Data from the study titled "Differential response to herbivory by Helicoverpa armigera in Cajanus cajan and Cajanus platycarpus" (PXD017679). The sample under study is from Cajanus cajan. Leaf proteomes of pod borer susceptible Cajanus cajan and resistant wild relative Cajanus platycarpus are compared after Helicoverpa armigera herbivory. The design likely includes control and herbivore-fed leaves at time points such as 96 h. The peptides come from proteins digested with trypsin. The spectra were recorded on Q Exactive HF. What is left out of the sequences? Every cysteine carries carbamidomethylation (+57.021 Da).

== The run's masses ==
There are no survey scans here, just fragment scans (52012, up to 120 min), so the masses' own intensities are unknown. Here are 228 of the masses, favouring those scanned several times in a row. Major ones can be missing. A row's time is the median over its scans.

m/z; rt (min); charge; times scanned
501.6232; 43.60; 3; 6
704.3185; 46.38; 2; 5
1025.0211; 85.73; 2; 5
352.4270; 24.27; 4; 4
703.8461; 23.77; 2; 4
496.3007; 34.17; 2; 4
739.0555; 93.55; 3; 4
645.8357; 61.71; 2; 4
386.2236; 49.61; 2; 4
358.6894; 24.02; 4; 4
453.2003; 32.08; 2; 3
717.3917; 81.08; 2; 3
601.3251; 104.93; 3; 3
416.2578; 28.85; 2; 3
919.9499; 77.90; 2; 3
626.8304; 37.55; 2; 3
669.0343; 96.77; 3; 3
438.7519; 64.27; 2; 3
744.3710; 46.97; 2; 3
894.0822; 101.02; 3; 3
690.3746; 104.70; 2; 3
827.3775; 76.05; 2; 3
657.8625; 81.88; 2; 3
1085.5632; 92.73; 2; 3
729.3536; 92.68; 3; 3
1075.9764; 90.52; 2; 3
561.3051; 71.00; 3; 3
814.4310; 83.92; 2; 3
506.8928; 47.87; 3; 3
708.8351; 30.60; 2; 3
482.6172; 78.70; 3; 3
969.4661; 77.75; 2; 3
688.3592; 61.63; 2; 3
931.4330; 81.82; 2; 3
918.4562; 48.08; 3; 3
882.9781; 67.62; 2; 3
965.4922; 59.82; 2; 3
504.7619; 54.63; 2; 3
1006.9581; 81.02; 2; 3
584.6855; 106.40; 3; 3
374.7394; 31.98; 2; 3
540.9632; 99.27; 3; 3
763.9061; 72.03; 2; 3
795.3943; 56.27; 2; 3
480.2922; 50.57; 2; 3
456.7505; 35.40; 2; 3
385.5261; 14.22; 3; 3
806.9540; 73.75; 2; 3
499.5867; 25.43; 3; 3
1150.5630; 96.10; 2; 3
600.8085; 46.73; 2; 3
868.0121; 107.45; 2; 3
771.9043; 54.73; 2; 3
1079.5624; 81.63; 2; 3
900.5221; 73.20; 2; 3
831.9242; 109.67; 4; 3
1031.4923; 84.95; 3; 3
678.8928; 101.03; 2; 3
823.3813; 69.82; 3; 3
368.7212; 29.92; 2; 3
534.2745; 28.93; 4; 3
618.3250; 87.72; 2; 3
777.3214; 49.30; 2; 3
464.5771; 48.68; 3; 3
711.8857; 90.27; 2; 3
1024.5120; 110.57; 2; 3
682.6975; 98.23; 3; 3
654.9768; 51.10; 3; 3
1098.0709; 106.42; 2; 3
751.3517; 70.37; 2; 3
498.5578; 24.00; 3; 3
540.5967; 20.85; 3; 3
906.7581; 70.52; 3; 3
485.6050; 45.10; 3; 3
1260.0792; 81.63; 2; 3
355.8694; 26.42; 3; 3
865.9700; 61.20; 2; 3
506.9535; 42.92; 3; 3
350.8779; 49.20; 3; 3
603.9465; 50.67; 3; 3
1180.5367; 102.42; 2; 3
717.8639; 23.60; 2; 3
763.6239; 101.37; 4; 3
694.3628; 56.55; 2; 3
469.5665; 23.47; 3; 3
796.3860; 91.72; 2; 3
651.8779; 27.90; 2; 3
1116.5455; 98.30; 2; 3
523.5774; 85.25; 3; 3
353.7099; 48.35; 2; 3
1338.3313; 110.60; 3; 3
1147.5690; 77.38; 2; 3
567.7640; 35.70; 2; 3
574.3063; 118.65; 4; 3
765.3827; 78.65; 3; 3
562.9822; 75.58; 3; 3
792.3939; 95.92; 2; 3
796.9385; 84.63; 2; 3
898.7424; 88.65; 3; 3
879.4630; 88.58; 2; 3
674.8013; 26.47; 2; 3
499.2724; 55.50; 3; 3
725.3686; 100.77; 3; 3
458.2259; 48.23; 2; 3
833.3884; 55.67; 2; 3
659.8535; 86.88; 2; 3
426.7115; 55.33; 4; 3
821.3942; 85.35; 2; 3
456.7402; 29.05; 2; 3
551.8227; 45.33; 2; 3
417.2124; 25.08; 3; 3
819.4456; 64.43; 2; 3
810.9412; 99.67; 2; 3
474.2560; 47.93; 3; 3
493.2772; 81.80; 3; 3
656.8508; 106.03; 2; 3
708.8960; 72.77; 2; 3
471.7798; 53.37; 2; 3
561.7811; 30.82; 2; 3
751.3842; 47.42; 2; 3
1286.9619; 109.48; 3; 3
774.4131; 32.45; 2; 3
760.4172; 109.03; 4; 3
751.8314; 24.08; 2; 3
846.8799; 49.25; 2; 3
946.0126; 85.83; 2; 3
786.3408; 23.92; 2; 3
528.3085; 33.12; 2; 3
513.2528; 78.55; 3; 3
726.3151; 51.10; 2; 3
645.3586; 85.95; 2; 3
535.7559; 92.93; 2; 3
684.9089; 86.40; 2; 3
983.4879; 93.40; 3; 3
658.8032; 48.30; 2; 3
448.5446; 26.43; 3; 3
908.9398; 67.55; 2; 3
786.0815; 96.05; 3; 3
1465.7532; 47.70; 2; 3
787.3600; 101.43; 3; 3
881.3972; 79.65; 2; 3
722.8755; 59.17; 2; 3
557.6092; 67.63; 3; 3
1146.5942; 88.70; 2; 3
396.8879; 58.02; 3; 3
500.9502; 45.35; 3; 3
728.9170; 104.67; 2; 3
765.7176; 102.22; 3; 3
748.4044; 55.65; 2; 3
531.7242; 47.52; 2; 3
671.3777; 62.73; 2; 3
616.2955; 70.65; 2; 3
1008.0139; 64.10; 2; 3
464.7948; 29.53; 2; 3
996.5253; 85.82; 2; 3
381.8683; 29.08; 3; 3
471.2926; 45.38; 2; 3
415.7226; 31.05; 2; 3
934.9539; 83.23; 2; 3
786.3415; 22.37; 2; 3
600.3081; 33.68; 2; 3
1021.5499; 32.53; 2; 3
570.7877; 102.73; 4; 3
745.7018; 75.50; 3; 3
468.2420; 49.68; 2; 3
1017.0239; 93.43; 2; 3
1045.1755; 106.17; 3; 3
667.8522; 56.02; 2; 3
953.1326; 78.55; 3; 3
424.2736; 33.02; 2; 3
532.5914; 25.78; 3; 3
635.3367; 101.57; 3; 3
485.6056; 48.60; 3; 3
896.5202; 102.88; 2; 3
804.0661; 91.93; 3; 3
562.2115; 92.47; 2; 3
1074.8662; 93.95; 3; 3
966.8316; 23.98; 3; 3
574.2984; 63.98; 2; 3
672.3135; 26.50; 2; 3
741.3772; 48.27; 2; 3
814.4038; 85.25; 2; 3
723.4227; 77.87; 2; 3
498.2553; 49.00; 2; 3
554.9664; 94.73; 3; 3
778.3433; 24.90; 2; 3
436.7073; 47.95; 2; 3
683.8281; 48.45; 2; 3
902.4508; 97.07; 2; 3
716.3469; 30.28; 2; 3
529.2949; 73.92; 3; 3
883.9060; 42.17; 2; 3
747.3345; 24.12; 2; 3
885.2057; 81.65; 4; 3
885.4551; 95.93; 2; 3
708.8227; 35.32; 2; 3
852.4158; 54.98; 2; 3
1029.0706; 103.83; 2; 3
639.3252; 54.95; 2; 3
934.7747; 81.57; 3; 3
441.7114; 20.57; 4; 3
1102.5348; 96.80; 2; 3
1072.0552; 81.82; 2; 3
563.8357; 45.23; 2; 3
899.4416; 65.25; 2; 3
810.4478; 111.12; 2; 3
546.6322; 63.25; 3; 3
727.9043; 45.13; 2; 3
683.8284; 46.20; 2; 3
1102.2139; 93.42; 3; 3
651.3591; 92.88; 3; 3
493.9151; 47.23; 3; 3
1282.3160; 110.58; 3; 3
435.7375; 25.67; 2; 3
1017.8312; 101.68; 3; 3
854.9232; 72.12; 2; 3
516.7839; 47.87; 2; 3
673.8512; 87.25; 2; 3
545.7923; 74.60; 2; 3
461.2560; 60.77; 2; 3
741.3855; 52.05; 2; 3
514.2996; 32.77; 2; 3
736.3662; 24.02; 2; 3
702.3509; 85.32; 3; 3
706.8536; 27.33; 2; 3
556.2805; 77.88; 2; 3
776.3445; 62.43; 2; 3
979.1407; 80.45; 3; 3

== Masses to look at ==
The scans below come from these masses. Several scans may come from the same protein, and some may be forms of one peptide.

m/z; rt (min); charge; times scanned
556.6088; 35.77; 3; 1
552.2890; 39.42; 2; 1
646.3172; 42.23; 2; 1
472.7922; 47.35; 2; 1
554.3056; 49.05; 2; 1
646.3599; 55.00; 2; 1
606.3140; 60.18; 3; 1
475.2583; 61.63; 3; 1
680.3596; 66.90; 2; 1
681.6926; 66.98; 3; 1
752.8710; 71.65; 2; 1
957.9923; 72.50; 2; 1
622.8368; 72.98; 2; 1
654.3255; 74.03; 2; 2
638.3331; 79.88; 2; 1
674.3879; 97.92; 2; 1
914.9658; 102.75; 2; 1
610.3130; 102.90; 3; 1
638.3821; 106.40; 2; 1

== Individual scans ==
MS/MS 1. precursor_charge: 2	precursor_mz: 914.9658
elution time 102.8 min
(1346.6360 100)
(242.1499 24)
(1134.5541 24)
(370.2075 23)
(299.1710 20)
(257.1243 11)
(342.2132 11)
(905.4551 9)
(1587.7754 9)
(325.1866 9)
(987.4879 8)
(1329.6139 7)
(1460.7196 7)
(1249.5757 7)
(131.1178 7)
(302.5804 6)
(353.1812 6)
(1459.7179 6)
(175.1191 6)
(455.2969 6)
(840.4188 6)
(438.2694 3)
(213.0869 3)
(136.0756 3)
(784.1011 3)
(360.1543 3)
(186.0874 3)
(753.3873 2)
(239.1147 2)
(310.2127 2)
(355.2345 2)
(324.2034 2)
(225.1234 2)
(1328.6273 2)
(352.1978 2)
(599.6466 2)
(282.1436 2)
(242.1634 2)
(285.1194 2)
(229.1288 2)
Fragment assignments: 175.1191 [y1] | 753.3873 [y6] | 840.4188 [y7] | 987.4879 [y8] | 1134.5541 [y9] | 1249.5757 [y10] | 1346.6360 [y11] | 1459.7179 [y12] | 1587.7754 [y14] | 242.1499 [b2] | 299.1710 [b3] | 370.2075 [b4] | 1328.6273 [y11-H2O] | 1329.6139 [y11-NH3] | 225.1234 [b2-NH3] | 282.1436 [b3-NH3] | 352.1978 [b4-H2O] | 353.1812 [b4-NH3] | 342.2132 [a4] | 186.0874 [internal-QG] | 213.0869 [internal-PD] | 257.1243 [internal-QGA] | 360.1543 [internal-PDF] | 136.0756 [Imm-Y] | 1460.7196 [y12 isotope]
Proposed peptides:
1. LQGAIPDFFSSYTNLR [99%]

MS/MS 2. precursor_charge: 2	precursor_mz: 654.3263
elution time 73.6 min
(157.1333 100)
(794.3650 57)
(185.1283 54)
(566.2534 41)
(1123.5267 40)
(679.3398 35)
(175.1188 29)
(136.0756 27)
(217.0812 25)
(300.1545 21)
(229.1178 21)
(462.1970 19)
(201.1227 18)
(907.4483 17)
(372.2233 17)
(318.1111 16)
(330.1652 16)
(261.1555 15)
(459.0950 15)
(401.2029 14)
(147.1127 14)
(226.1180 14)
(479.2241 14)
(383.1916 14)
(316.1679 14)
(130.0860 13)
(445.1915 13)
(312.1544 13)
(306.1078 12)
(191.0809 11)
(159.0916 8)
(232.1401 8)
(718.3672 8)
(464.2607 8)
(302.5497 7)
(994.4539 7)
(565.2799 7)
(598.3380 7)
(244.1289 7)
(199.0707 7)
Fragment assignments: 147.1127 [y1] | 261.1555 [y2] | 479.2241 [y3] | 566.2534 [y4] | 679.3398 [y5] | 794.3650 [y6] | 907.4483 [y7] | 1123.5267 [y9] | 185.1283 [b2] | 300.1545 [b3] | 401.2029 [b4] | 130.0860 [y1-NH3] | 244.1289 [y2-NH3] | 462.1970 [y3-NH3] | 383.1916 [b4-H2O] | 157.1333 [a2] | 199.0707 [internal-DT-H2O] | 201.1227 [internal-LS] | 217.0812 [internal-DT] | 229.1178 [internal-LD] | 306.1078 [internal-SW(+31.99)] | 312.1544 [internal-LDT-H2O] | 330.1652 [internal-LDT] | 445.1915 [internal-DTLD] | 159.0916 [Imm-W]
Proposed peptides:
1. ALDTLDLSW(+31.99)NK [90%]

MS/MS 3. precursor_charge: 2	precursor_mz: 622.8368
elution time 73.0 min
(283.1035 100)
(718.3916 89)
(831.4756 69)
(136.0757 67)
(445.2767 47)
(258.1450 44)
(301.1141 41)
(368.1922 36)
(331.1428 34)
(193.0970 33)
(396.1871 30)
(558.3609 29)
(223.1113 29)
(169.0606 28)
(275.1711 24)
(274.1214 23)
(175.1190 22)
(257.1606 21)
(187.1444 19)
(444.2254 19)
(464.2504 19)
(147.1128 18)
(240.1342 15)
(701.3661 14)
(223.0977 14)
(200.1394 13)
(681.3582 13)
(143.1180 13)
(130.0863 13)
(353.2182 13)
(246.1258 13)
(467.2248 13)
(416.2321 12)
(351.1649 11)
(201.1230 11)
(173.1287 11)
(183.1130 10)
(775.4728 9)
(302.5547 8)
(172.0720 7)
Fragment assignments: 147.1128 [y1] | 275.1711 [y2] | 445.2767 [y4] | 558.3609 [y5] | 718.3916 [y6] | 831.4756 [y7] | 301.1141 [b3] | 130.0863 [y1-NH3] | 257.1606 [y2-H2O] | 258.1450 [y2-NH3] | 701.3661 [y6-NH3] | 169.0606 [b2-H2O] | 283.1035 [b3-H2O] | 396.1871 [b4-H2O] | 172.0720 [internal-GN] | 246.1258 [internal-LC-CO] | 274.1214 [internal-LC] | 331.1428 [internal-CLG] | 444.2254 [internal-LCLG]
Proposed peptides:
1. EGNLLCLGIQK [99%]

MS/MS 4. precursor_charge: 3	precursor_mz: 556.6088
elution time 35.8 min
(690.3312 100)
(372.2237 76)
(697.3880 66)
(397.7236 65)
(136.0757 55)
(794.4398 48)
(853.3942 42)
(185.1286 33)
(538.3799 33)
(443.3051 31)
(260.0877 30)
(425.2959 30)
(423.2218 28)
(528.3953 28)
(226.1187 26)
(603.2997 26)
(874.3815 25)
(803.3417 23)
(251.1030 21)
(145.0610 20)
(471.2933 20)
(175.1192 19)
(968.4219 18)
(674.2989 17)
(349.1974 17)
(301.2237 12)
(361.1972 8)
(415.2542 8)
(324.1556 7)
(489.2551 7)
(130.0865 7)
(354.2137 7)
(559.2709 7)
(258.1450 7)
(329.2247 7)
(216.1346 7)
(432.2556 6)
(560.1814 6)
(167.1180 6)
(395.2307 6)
Fragment assignments: no ion series assigned
Proposed peptides: no confident match

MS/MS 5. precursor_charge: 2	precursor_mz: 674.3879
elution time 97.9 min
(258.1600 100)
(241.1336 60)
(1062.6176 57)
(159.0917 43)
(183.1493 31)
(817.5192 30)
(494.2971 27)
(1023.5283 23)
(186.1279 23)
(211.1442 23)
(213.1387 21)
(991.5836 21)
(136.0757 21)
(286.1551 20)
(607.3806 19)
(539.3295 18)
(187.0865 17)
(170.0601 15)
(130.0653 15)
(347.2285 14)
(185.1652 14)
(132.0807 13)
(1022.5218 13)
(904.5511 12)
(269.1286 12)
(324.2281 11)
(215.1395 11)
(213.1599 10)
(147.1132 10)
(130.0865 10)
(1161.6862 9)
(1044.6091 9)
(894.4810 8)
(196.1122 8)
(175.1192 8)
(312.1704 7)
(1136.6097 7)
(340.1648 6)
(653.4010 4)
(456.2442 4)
Fragment assignments: 147.1132 [y1] | 347.2285 [y3] | 494.2971 [y4] | 607.3806 [y5] | 817.5192 [y7] | 904.5511 [y8] | 991.5836 [y9] | 1062.6176 [y10] | 1161.6862 [y11] | 286.1551 [b2] | 130.0865 [y1-NH3] | 1044.6091 [y10-H2O] | 258.1600 [a2] | 183.1493 [internal-PI-CO] | 211.1442 [internal-PI] | 324.2281 [internal-PII] | 159.0917 [Imm-W]
Proposed peptides:
1. WVASSPIIFSLK [99%]

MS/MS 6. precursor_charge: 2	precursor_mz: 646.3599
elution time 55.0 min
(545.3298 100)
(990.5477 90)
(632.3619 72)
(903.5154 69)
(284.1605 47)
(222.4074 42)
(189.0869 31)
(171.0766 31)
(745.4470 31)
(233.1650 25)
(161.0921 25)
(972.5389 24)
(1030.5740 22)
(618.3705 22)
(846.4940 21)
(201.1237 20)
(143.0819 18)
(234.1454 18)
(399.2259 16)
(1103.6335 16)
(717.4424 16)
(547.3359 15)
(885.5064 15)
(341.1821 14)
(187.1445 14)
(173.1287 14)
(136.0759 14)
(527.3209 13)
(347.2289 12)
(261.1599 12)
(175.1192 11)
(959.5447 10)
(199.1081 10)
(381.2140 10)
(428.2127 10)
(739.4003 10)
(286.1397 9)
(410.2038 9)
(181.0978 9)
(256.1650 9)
Fragment assignments: 234.1454 [y2] | 347.2289 [y3] | 545.3298 [y5] | 632.3619 [y6] | 745.4470 [y7] | 846.4940 [y8] | 903.5154 [y9] | 990.5477 [y10] | 1103.6335 [y11] | 189.0869 [b2] | 527.3209 [y5-H2O] | 885.5064 [y9-H2O] | 972.5389 [y10-H2O] | 171.0766 [b2-H2O] | 284.1605 [b3-H2O] | 428.2127 [b5-H2O] | 161.0921 [a2] | 173.1287 [internal-LS-CO] | 181.0978 [internal-PT-H2O] | 199.1081 [internal-PT] | 201.1237 [internal-LS] | 286.1397 [internal-SPT] | 399.2259 [internal-TISP]
Proposed peptides:
1. STLSGTISPTLSK [99%]

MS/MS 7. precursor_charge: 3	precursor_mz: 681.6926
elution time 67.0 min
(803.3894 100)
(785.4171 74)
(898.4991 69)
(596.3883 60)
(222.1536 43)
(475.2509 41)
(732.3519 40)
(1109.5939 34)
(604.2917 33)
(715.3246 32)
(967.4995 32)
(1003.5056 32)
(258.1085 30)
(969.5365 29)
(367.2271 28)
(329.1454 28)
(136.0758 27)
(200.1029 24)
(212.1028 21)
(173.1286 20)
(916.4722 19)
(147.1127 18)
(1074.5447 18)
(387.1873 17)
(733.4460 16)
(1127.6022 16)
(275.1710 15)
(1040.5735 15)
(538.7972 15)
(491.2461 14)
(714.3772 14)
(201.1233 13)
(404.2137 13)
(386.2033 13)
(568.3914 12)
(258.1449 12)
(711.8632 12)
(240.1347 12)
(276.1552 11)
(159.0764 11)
Fragment assignments: 147.1127 [y1] | 276.1552 [y2] | 404.2137 [y3] | 475.2509 [y4] | 604.2917 [y5] | 732.3519 [y6] | 803.3894 [y7] | 916.4722 [y8] | 1003.5056 [y9] | 1074.5447 [y10] | 714.3772 [b6] | 785.4171 [b7] | 898.4991 [b8] | 969.5365 [b9] | 1040.5735 [b10] | 1127.6022 [b11] | 258.1449 [y2-H2O] | 386.2033 [y3-H2O] | 387.1873 [y3-NH3] | 715.3246 [y6-NH3] | 1109.5939 [b11-H2O] | 159.0764 [internal-AS] | 173.1286 [internal-LS-CO] | 200.1029 [internal-AQ] | 201.1233 [internal-LS] | 258.1085 [internal-QE] | 329.1454 [internal-QEA]
Proposed peptides:
1. KLSQQEALAASLAQEAQEK [99%]

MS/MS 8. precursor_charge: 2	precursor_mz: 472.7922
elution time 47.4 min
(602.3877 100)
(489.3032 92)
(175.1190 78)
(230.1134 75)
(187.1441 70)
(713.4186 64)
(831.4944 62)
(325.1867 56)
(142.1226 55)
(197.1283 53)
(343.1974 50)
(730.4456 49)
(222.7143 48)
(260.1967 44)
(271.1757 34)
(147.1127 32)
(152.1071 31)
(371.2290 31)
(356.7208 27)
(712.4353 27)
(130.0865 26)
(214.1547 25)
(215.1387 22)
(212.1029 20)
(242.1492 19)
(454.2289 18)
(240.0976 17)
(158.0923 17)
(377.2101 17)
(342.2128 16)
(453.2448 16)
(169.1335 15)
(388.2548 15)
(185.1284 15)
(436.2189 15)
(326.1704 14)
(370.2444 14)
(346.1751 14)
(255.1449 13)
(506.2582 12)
Fragment assignments: 147.1127 [y1] | 260.1967 [y2] | 388.2548 [y3] | 489.3032 [y4] | 602.3877 [y5] | 730.4456 [y6] | 831.4944 [y7] | 215.1387 [b2] | 343.1974 [b3] | 130.0865 [y1-NH3] | 370.2444 [y3-H2O] | 371.2290 [y3-NH3] | 712.4353 [y6-H2O] | 713.4186 [y6-NH3] | 356.7208 [y6-H2O²⁺] | 197.1283 [b2-H2O] | 325.1867 [b3-H2O] | 326.1704 [b3-NH3] | 187.1441 [a2] | 212.1029 [internal-TQ-H2O] | 214.1547 [internal-QL-CO] | 230.1134 [internal-TQ] | 242.1492 [internal-QL]
Proposed peptides:
1. LTQLTQLK [99%]

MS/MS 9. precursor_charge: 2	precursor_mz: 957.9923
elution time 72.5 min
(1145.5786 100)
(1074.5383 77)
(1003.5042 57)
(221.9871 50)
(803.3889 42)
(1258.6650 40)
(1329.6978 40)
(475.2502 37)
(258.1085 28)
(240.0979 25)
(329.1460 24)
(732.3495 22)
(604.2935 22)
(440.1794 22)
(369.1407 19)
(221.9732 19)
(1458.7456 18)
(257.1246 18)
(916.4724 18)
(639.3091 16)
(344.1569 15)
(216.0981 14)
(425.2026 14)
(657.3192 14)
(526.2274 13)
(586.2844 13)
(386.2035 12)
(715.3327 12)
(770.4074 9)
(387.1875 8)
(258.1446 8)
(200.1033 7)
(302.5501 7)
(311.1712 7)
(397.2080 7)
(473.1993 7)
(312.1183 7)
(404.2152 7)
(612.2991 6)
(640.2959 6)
Relative to scan 7, this peptide measures about 128.09 Da lighter. Recurring here: that scan's y3, y4, y5, y6, y7, y8, y9 and y10. Moved by the same mass: scan 7's b6 to 586.2844 (b5 here), b7 to 657.3192 (b6 here), b8 to 770.4074 (b7 here).
Fragment assignments: 404.2152 [y3] | 475.2502 [y4] | 604.2935 [y5] | 732.3495 [y6] | 803.3889 [y7] | 916.4724 [y8] | 1003.5042 [y9] | 1074.5383 [y10] | 1145.5786 [y11] | 1258.6650 [y12] | 1329.6978 [y13] | 1458.7456 [y14] | 586.2844 [b5] | 657.3192 [b6] | 770.4074 [b7] | 258.1446 [y2-H2O] | 386.2035 [y3-H2O] | 387.1875 [y3-NH3] | 311.1712 [b3-H2O] | 639.3091 [b6-H2O] | 640.2959 [b6-NH3] | 200.1033 [internal-AQ] | 216.0981 [internal-SQ] | 240.0979 [internal-QE-H2O] | 257.1246 [internal-QQ] | 258.1085 [internal-QE] | 329.1460 [internal-QEA] | 344.1569 [internal-SQQ] | 473.1993 [internal-SQQE]
Proposed peptides:
1. LSQQEALAASLAQEAQEK [99%]

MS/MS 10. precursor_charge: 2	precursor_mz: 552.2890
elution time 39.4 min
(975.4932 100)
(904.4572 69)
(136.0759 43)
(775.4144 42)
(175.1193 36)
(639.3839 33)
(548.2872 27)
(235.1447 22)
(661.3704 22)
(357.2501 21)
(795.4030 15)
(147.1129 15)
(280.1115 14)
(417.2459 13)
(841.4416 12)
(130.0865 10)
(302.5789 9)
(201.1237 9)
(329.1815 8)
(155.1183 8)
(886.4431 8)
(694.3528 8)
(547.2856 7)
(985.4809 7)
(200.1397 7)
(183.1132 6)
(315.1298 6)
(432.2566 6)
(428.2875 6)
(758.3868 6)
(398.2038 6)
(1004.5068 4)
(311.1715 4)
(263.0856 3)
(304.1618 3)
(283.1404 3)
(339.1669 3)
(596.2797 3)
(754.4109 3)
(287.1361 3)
Fragment assignments: 147.1129 [y1] | 357.2501 [y3] | 428.2875 [y4] | 639.3839 [y6] | 754.4109 [y7] | 841.4416 [y8] | 1004.5068 [y9] | 130.0865 [y1-NH3] | 235.1447 [a2] | 283.1404 [internal-PNA] | 136.0759 [Imm-Y]
Proposed peptides:
1. VYSDPNAPLK [99%]

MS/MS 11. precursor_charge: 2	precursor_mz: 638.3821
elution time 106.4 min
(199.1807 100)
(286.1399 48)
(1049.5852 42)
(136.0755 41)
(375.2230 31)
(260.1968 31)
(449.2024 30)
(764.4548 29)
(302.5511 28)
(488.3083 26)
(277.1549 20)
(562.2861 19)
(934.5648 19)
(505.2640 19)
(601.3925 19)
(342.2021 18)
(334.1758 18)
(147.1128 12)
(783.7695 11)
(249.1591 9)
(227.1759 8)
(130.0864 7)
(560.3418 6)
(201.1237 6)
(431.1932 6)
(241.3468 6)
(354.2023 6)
Fragment assignments: 147.1128 [y1] | 260.1968 [y2] | 375.2230 [y3] | 488.3083 [y4] | 601.3925 [y5] | 764.4548 [y6] | 934.5648 [y8] | 1049.5852 [y9] | 227.1759 [b2] | 342.2021 [b3] | 130.0864 [y1-NH3] | 199.1807 [a2] | 249.1591 [internal-LY-CO] | 277.1549 [internal-LY] | 286.1399 [internal-LDG] | 334.1758 [internal-GLY] | 449.2024 [internal-DGLY] | 505.2640 [internal-YLID] | 136.0755 [Imm-Y]
Proposed peptides:
1. LLDGLYLIDLK [99%]

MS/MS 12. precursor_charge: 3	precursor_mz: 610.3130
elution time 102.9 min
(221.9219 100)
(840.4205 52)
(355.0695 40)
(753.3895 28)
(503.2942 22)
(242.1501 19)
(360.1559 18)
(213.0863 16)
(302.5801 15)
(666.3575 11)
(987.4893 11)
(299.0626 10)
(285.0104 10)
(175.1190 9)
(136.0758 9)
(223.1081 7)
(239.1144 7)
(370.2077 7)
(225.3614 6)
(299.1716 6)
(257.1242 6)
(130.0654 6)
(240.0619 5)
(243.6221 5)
The same neutral mass as scan 1, in a different charge state and at about the same time. Recurring here: that scan's b2, b3, b4, y1, y6, y7 and y8.
Fragment assignments: 175.1190 [y1] | 503.2942 [y4] | 666.3575 [y5] | 753.3895 [y6] | 840.4205 [y7] | 987.4893 [y8] | 242.1501 [b2] | 299.1716 [b3] | 370.2077 [b4] | 213.0863 [internal-PD] | 257.1242 [internal-QGA] | 360.1559 [internal-PDF] | 136.0758 [Imm-Y]
Proposed peptides:
1. LQGAIPDFFSSYTNLR [99%]

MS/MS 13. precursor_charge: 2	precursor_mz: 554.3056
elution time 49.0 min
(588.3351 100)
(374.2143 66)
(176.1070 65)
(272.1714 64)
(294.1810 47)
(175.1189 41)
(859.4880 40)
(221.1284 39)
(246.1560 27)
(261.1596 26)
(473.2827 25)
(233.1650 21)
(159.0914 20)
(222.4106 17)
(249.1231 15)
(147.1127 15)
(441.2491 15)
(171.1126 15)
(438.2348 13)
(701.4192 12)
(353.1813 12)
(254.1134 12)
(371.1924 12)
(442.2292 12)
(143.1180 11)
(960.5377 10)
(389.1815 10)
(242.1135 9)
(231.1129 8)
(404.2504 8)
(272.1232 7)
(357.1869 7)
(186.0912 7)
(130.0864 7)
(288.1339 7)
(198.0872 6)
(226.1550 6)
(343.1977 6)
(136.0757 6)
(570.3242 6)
Fragment assignments: 147.1127 [y1] | 404.2504 [y4] | 588.3351 [y6] | 701.4192 [y7] | 859.4880 [y9] | 960.5377 [y10] | 249.1231 [b2] | 130.0864 [y1-NH3] | 570.3242 [y6-H2O] | 231.1129 [b2-H2O] | 288.1339 [b3-H2O] | 389.1815 [b4-H2O] | 221.1284 [a2] | 254.1134 [internal-PSS-H2O] | 272.1232 [internal-PSS] | 371.1924 [internal-PSSV] | 442.2292 [internal-PSSVA]
Proposed peptides:
1. FTGTIPSSVAK [99%]

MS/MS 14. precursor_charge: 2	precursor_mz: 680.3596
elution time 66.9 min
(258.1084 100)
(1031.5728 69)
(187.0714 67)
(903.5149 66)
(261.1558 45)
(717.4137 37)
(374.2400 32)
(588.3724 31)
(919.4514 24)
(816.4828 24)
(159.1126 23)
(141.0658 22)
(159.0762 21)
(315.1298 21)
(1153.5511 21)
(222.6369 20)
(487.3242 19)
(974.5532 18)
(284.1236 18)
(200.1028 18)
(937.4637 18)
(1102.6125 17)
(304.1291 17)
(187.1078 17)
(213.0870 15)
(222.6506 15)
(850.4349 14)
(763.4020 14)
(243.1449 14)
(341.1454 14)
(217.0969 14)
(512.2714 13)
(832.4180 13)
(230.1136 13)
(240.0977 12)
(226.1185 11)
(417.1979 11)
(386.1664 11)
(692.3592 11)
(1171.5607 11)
Fragment assignments: 261.1558 [y2] | 374.2400 [y3] | 487.3242 [y4] | 588.3724 [y5] | 717.4137 [y6] | 816.4828 [y7] | 903.5149 [y8] | 974.5532 [y9] | 1031.5728 [y10] | 1102.6125 [y11] | 187.0714 [b2] | 258.1084 [b3] | 386.1664 [b5] | 243.1449 [y2-H2O] | 240.0977 [b3-H2O] | 159.0762 [a2] | 230.1136 [a3] | 159.1126 [internal-SV-CO] | 187.1078 [internal-SV] | 200.1028 [internal-AAG] | 315.1298 [internal-DAAG] | 417.1979 [internal-SVET]
Proposed peptides:
1. ADAAGASVETLLNK [99%]
Further peaks fit a co-eluting peptide: KFVESTASSFSVA, charge 2, m/z 680.34; its peaks: 692.3592 [b6] | 763.4020 [b7] | 850.4349 [b8] | 937.4637 [b9] | 1171.5607 [b11]

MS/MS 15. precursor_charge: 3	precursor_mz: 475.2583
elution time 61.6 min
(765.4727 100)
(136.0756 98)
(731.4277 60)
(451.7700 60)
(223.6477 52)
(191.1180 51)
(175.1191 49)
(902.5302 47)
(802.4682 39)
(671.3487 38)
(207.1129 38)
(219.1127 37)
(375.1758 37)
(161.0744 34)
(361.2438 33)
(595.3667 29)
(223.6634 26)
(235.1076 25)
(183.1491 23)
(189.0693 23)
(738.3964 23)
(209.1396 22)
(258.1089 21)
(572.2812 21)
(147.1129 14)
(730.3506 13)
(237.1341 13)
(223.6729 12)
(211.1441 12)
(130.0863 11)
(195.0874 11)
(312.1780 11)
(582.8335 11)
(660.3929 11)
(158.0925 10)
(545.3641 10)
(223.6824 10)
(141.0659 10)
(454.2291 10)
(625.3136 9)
Fragment assignments: 175.1191 [y1] | 312.1780 [y2] | 595.3667 [y5] | 765.4727 [y7] | 902.5302 [y8] | 451.7700 [y8²⁺] | 582.8335 [y10²⁺] | 189.0693 [b2] | 158.0925 [y1-NH3] | 161.0744 [a2] | 195.0874 [internal-HG] | 207.1129 [internal-AY-CO] | 209.1396 [internal-VH-CO] | 235.1076 [internal-AY] | 237.1341 [internal-VH] | 136.0756 [Imm-Y]
Proposed peptides:
1. GMAYVHGLGLIHR [99%]

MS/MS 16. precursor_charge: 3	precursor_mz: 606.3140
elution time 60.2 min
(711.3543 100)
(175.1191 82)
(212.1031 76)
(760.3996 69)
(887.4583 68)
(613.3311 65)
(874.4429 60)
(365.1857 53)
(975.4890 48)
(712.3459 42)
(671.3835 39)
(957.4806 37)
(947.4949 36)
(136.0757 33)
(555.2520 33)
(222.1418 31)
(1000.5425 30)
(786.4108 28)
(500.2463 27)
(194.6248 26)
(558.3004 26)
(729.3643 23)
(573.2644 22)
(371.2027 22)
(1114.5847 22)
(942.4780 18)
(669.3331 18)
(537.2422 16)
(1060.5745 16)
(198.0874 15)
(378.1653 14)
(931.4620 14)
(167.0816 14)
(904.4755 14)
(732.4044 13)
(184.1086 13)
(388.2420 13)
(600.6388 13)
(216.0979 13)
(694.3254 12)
Fragment assignments: 175.1191 [y1] | 388.2420 [y3] | 194.6248 [y3²⁺] | 729.3643 [y6] | 365.1857 [y6²⁺] | 371.2027 [b3] | 500.2463 [b4] | 613.3311 [b5] | 760.3996 [b6] | 874.4429 [b7] | 975.4890 [b8] | 711.3543 [y6-H2O] | 957.4806 [b8-H2O] | 732.4044 [a6] | 947.4949 [a8] | 600.6388 [p-NH3³⁺] | 198.0874 [internal-NT-H2O] | 216.0979 [internal-NT] | 555.2520 [internal-PEDGR]
Proposed peptides:
1. RVDELFNTIPEDGRR [99%]

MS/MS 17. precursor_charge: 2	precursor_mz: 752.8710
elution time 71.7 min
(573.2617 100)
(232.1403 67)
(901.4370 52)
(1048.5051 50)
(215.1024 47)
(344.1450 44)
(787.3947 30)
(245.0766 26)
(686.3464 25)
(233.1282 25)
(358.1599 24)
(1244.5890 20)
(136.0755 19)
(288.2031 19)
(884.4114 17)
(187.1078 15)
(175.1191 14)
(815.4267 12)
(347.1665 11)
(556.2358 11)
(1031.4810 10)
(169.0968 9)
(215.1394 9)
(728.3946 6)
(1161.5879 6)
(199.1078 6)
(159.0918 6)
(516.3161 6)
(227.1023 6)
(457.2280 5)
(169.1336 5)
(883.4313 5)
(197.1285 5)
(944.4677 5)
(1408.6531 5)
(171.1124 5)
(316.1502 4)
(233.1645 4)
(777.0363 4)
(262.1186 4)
Fragment assignments: 175.1191 [y1] | 232.1403 [y2] | 347.1665 [y3] | 573.2617 [y5] | 686.3464 [y6] | 787.3947 [y7] | 901.4370 [y8] | 1048.5051 [y9] | 1161.5879 [y10] | 215.1024 [b2] | 344.1450 [b3] | 457.2280 [b4] | 556.2358 [y5-NH3] | 883.4313 [y8-H2O] | 884.4114 [y8-NH3] | 1031.4810 [y9-NH3] | 187.1078 [a2] | 316.1502 [a3] | 197.1285 [internal-TI-H2O] | 199.1078 [internal-PE-CO] | 215.1394 [internal-TI] | 227.1023 [internal-PE] | 245.0766 [internal-DE] | 262.1186 [internal-FN] | 358.1599 [internal-DEL]
Proposed peptides:
1. VDELFNTIPEDGR [99%]

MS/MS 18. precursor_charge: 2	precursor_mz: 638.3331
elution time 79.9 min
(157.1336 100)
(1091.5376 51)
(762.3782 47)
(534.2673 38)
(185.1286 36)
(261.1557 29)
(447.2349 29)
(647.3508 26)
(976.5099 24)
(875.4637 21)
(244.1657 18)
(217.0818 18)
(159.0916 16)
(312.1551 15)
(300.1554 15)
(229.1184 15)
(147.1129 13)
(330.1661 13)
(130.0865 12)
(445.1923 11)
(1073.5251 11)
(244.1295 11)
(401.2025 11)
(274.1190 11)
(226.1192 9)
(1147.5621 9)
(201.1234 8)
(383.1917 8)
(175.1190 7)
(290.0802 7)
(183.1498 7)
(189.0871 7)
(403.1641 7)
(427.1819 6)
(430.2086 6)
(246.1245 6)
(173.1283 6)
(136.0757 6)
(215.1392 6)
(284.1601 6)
Against scan 2, the neutral mass is about 31.99 Da lighter. Shared peaks include scan 2's b2, b3, b4, y1 and y2. Moved by the same mass: that scan's y3 to 447.2349, y4 to 534.2673, y5 to 647.3508, y6 to 762.3782, y7 to 875.4637.
Fragment assignments: 147.1129 [y1] | 261.1557 [y2] | 447.2349 [y3] | 534.2673 [y4] | 647.3508 [y5] | 762.3782 [y6] | 875.4637 [y7] | 976.5099 [y8] | 1091.5376 [y9] | 185.1286 [b2] | 300.1554 [b3] | 401.2025 [b4] | 130.0865 [y1-NH3] | 244.1295 [y2-NH3] | 430.2086 [y3-NH3] | 1073.5251 [y9-H2O] | 383.1917 [b4-H2O] | 157.1336 [a2] | 173.1283 [internal-LS-CO] | 189.0871 [internal-DT-CO] | 201.1234 [internal-LS] | 215.1392 [internal-TL] | 217.0818 [internal-DT] | 229.1184 [internal-LD] | 246.1245 [internal-SW-CO] | 274.1190 [internal-SW] | 312.1551 [internal-LDT-H2O] | 330.1661 [internal-LDT] | 445.1923 [internal-DTLD] | 159.0916 [Imm-W]
Proposed peptides:
1. ALDTLDLSWNK [99%]

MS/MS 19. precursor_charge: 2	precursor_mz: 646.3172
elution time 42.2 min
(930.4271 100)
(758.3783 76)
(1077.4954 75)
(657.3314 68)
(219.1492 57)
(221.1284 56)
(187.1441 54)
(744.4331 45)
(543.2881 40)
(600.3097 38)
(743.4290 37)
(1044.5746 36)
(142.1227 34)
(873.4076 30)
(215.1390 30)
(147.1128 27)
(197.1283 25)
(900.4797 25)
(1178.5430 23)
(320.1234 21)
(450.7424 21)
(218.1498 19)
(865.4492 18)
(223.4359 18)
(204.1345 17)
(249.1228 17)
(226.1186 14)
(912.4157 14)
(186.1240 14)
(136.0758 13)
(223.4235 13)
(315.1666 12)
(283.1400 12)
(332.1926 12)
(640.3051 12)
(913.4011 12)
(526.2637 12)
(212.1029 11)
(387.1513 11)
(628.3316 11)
Fragment assignments: 147.1128 [y1] | 204.1345 [y2] | 332.1926 [y3] | 543.2881 [y5] | 600.3097 [y6] | 657.3314 [y7] | 758.3783 [y8] | 873.4076 [y9] | 930.4271 [y10] | 1077.4954 [y11] | 1178.5430 [y12] | 215.1390 [b2] | 186.1240 [y2-H2O] | 315.1666 [y3-NH3] | 526.2637 [y5-NH3] | 640.3051 [y7-NH3] | 912.4157 [y10-H2O] | 913.4011 [y10-NH3] | 197.1283 [b2-H2O] | 187.1441 [a2] | 212.1029 [internal-PN] | 221.1284 [internal-TF-CO] | 249.1228 [internal-TF] | 320.1234 [internal-FGD]
Proposed peptides:
1. ITFGDTGGPNQGK [99%]

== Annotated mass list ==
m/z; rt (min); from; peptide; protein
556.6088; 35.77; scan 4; unknown; -
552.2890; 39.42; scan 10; VYSDPNAPLK; NAD(P)-binding domain-containing protein (A0A151RRZ0)
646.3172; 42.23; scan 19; ITFGDTGGPNQGK; Aspartic proteinase-like protein 1 (A0A151RBC0)
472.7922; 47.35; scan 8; LTQLTQLK; DNA-damage-repair/toleration protein DRT100 family (A0A151QRF6)
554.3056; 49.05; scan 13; FTGTIPSSVAK; DNA-damage-repair/toleration protein DRT100 family (A0A151QRF6)
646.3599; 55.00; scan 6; STLSGTISPTLSK; DNA-damage-repair/toleration protein DRT100 family (A0A151QRF6)
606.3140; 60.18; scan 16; RVDELFNTIPEDGRR; NAD(P)-binding domain-containing protein (A0A151RRZ0)
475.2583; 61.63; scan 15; GMAYVHGLGLIHR; non-specific serine/threonine protein kinase (A0A151RIA7)
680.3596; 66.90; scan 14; ADAAGASVETLLNK; NAD(P)-binding domain-containing protein (A0A151RRZ0)
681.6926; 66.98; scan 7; KLSQQEALAASLAQEAQEK; NAD(P)-binding domain-containing protein (A0A151RRZ0)
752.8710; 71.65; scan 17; VDELFNTIPEDGR; NAD(P)-binding domain-containing protein (A0A151RRZ0)
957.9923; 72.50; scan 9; LSQQEALAASLAQEAQEK; NAD(P)-binding domain-containing protein (A0A151RRZ0)
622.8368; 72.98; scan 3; EGNLLCLGIQK; Aspartic proteinase-like protein 1 (A0A151RBC0)
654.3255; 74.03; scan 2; ALDTLDLSW(+31.99)NK; DNA-damage-repair/toleration protein DRT100 family (A0A151QRF6)
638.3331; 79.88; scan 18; ALDTLDLSWNK; DNA-damage-repair/toleration protein DRT100 family (A0A151QRF6)
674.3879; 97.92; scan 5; WVASSPIIFSLK; DNA-damage-repair/toleration protein DRT100 family (A0A151QRF6)
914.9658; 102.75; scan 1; LQGAIPDFFSSYTNLR; DNA-damage-repair/toleration protein DRT100 family (A0A151QRF6)
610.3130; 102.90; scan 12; LQGAIPDFFSSYTNLR; DNA-damage-repair/toleration protein DRT100 family (A0A151QRF6)
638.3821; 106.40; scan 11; LLDGLYLIDLK; DNA-damage-repair/toleration protein DRT100 family (A0A151QRF6)

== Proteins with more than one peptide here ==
- Scans 1, 2, 5, 6, 8, 11, 12, 13 and 18: 7 peptides of DNA-damage-repair/toleration protein DRT100 family (KK1_046384, A0A151QRF6). These scans cover residues 41-53, 56-66, 116-134, 164-179, 226-236 and 291-302 of its 432 residues.
- Scans 3 and 19: 2 peptides of Aspartic proteinase-like protein 1 (KK1_038885, A0A151RBC0). These scans cover residues 215-227 and 343-353 of its 446 residues.
- Scans 7, 9, 10, 14, 16 and 17: 6 peptides of NAD(P)-binding domain-containing protein (KK1_033192, A0A151RRZ0). These scans cover residues 300-324 and 363-395 of its 493 residues.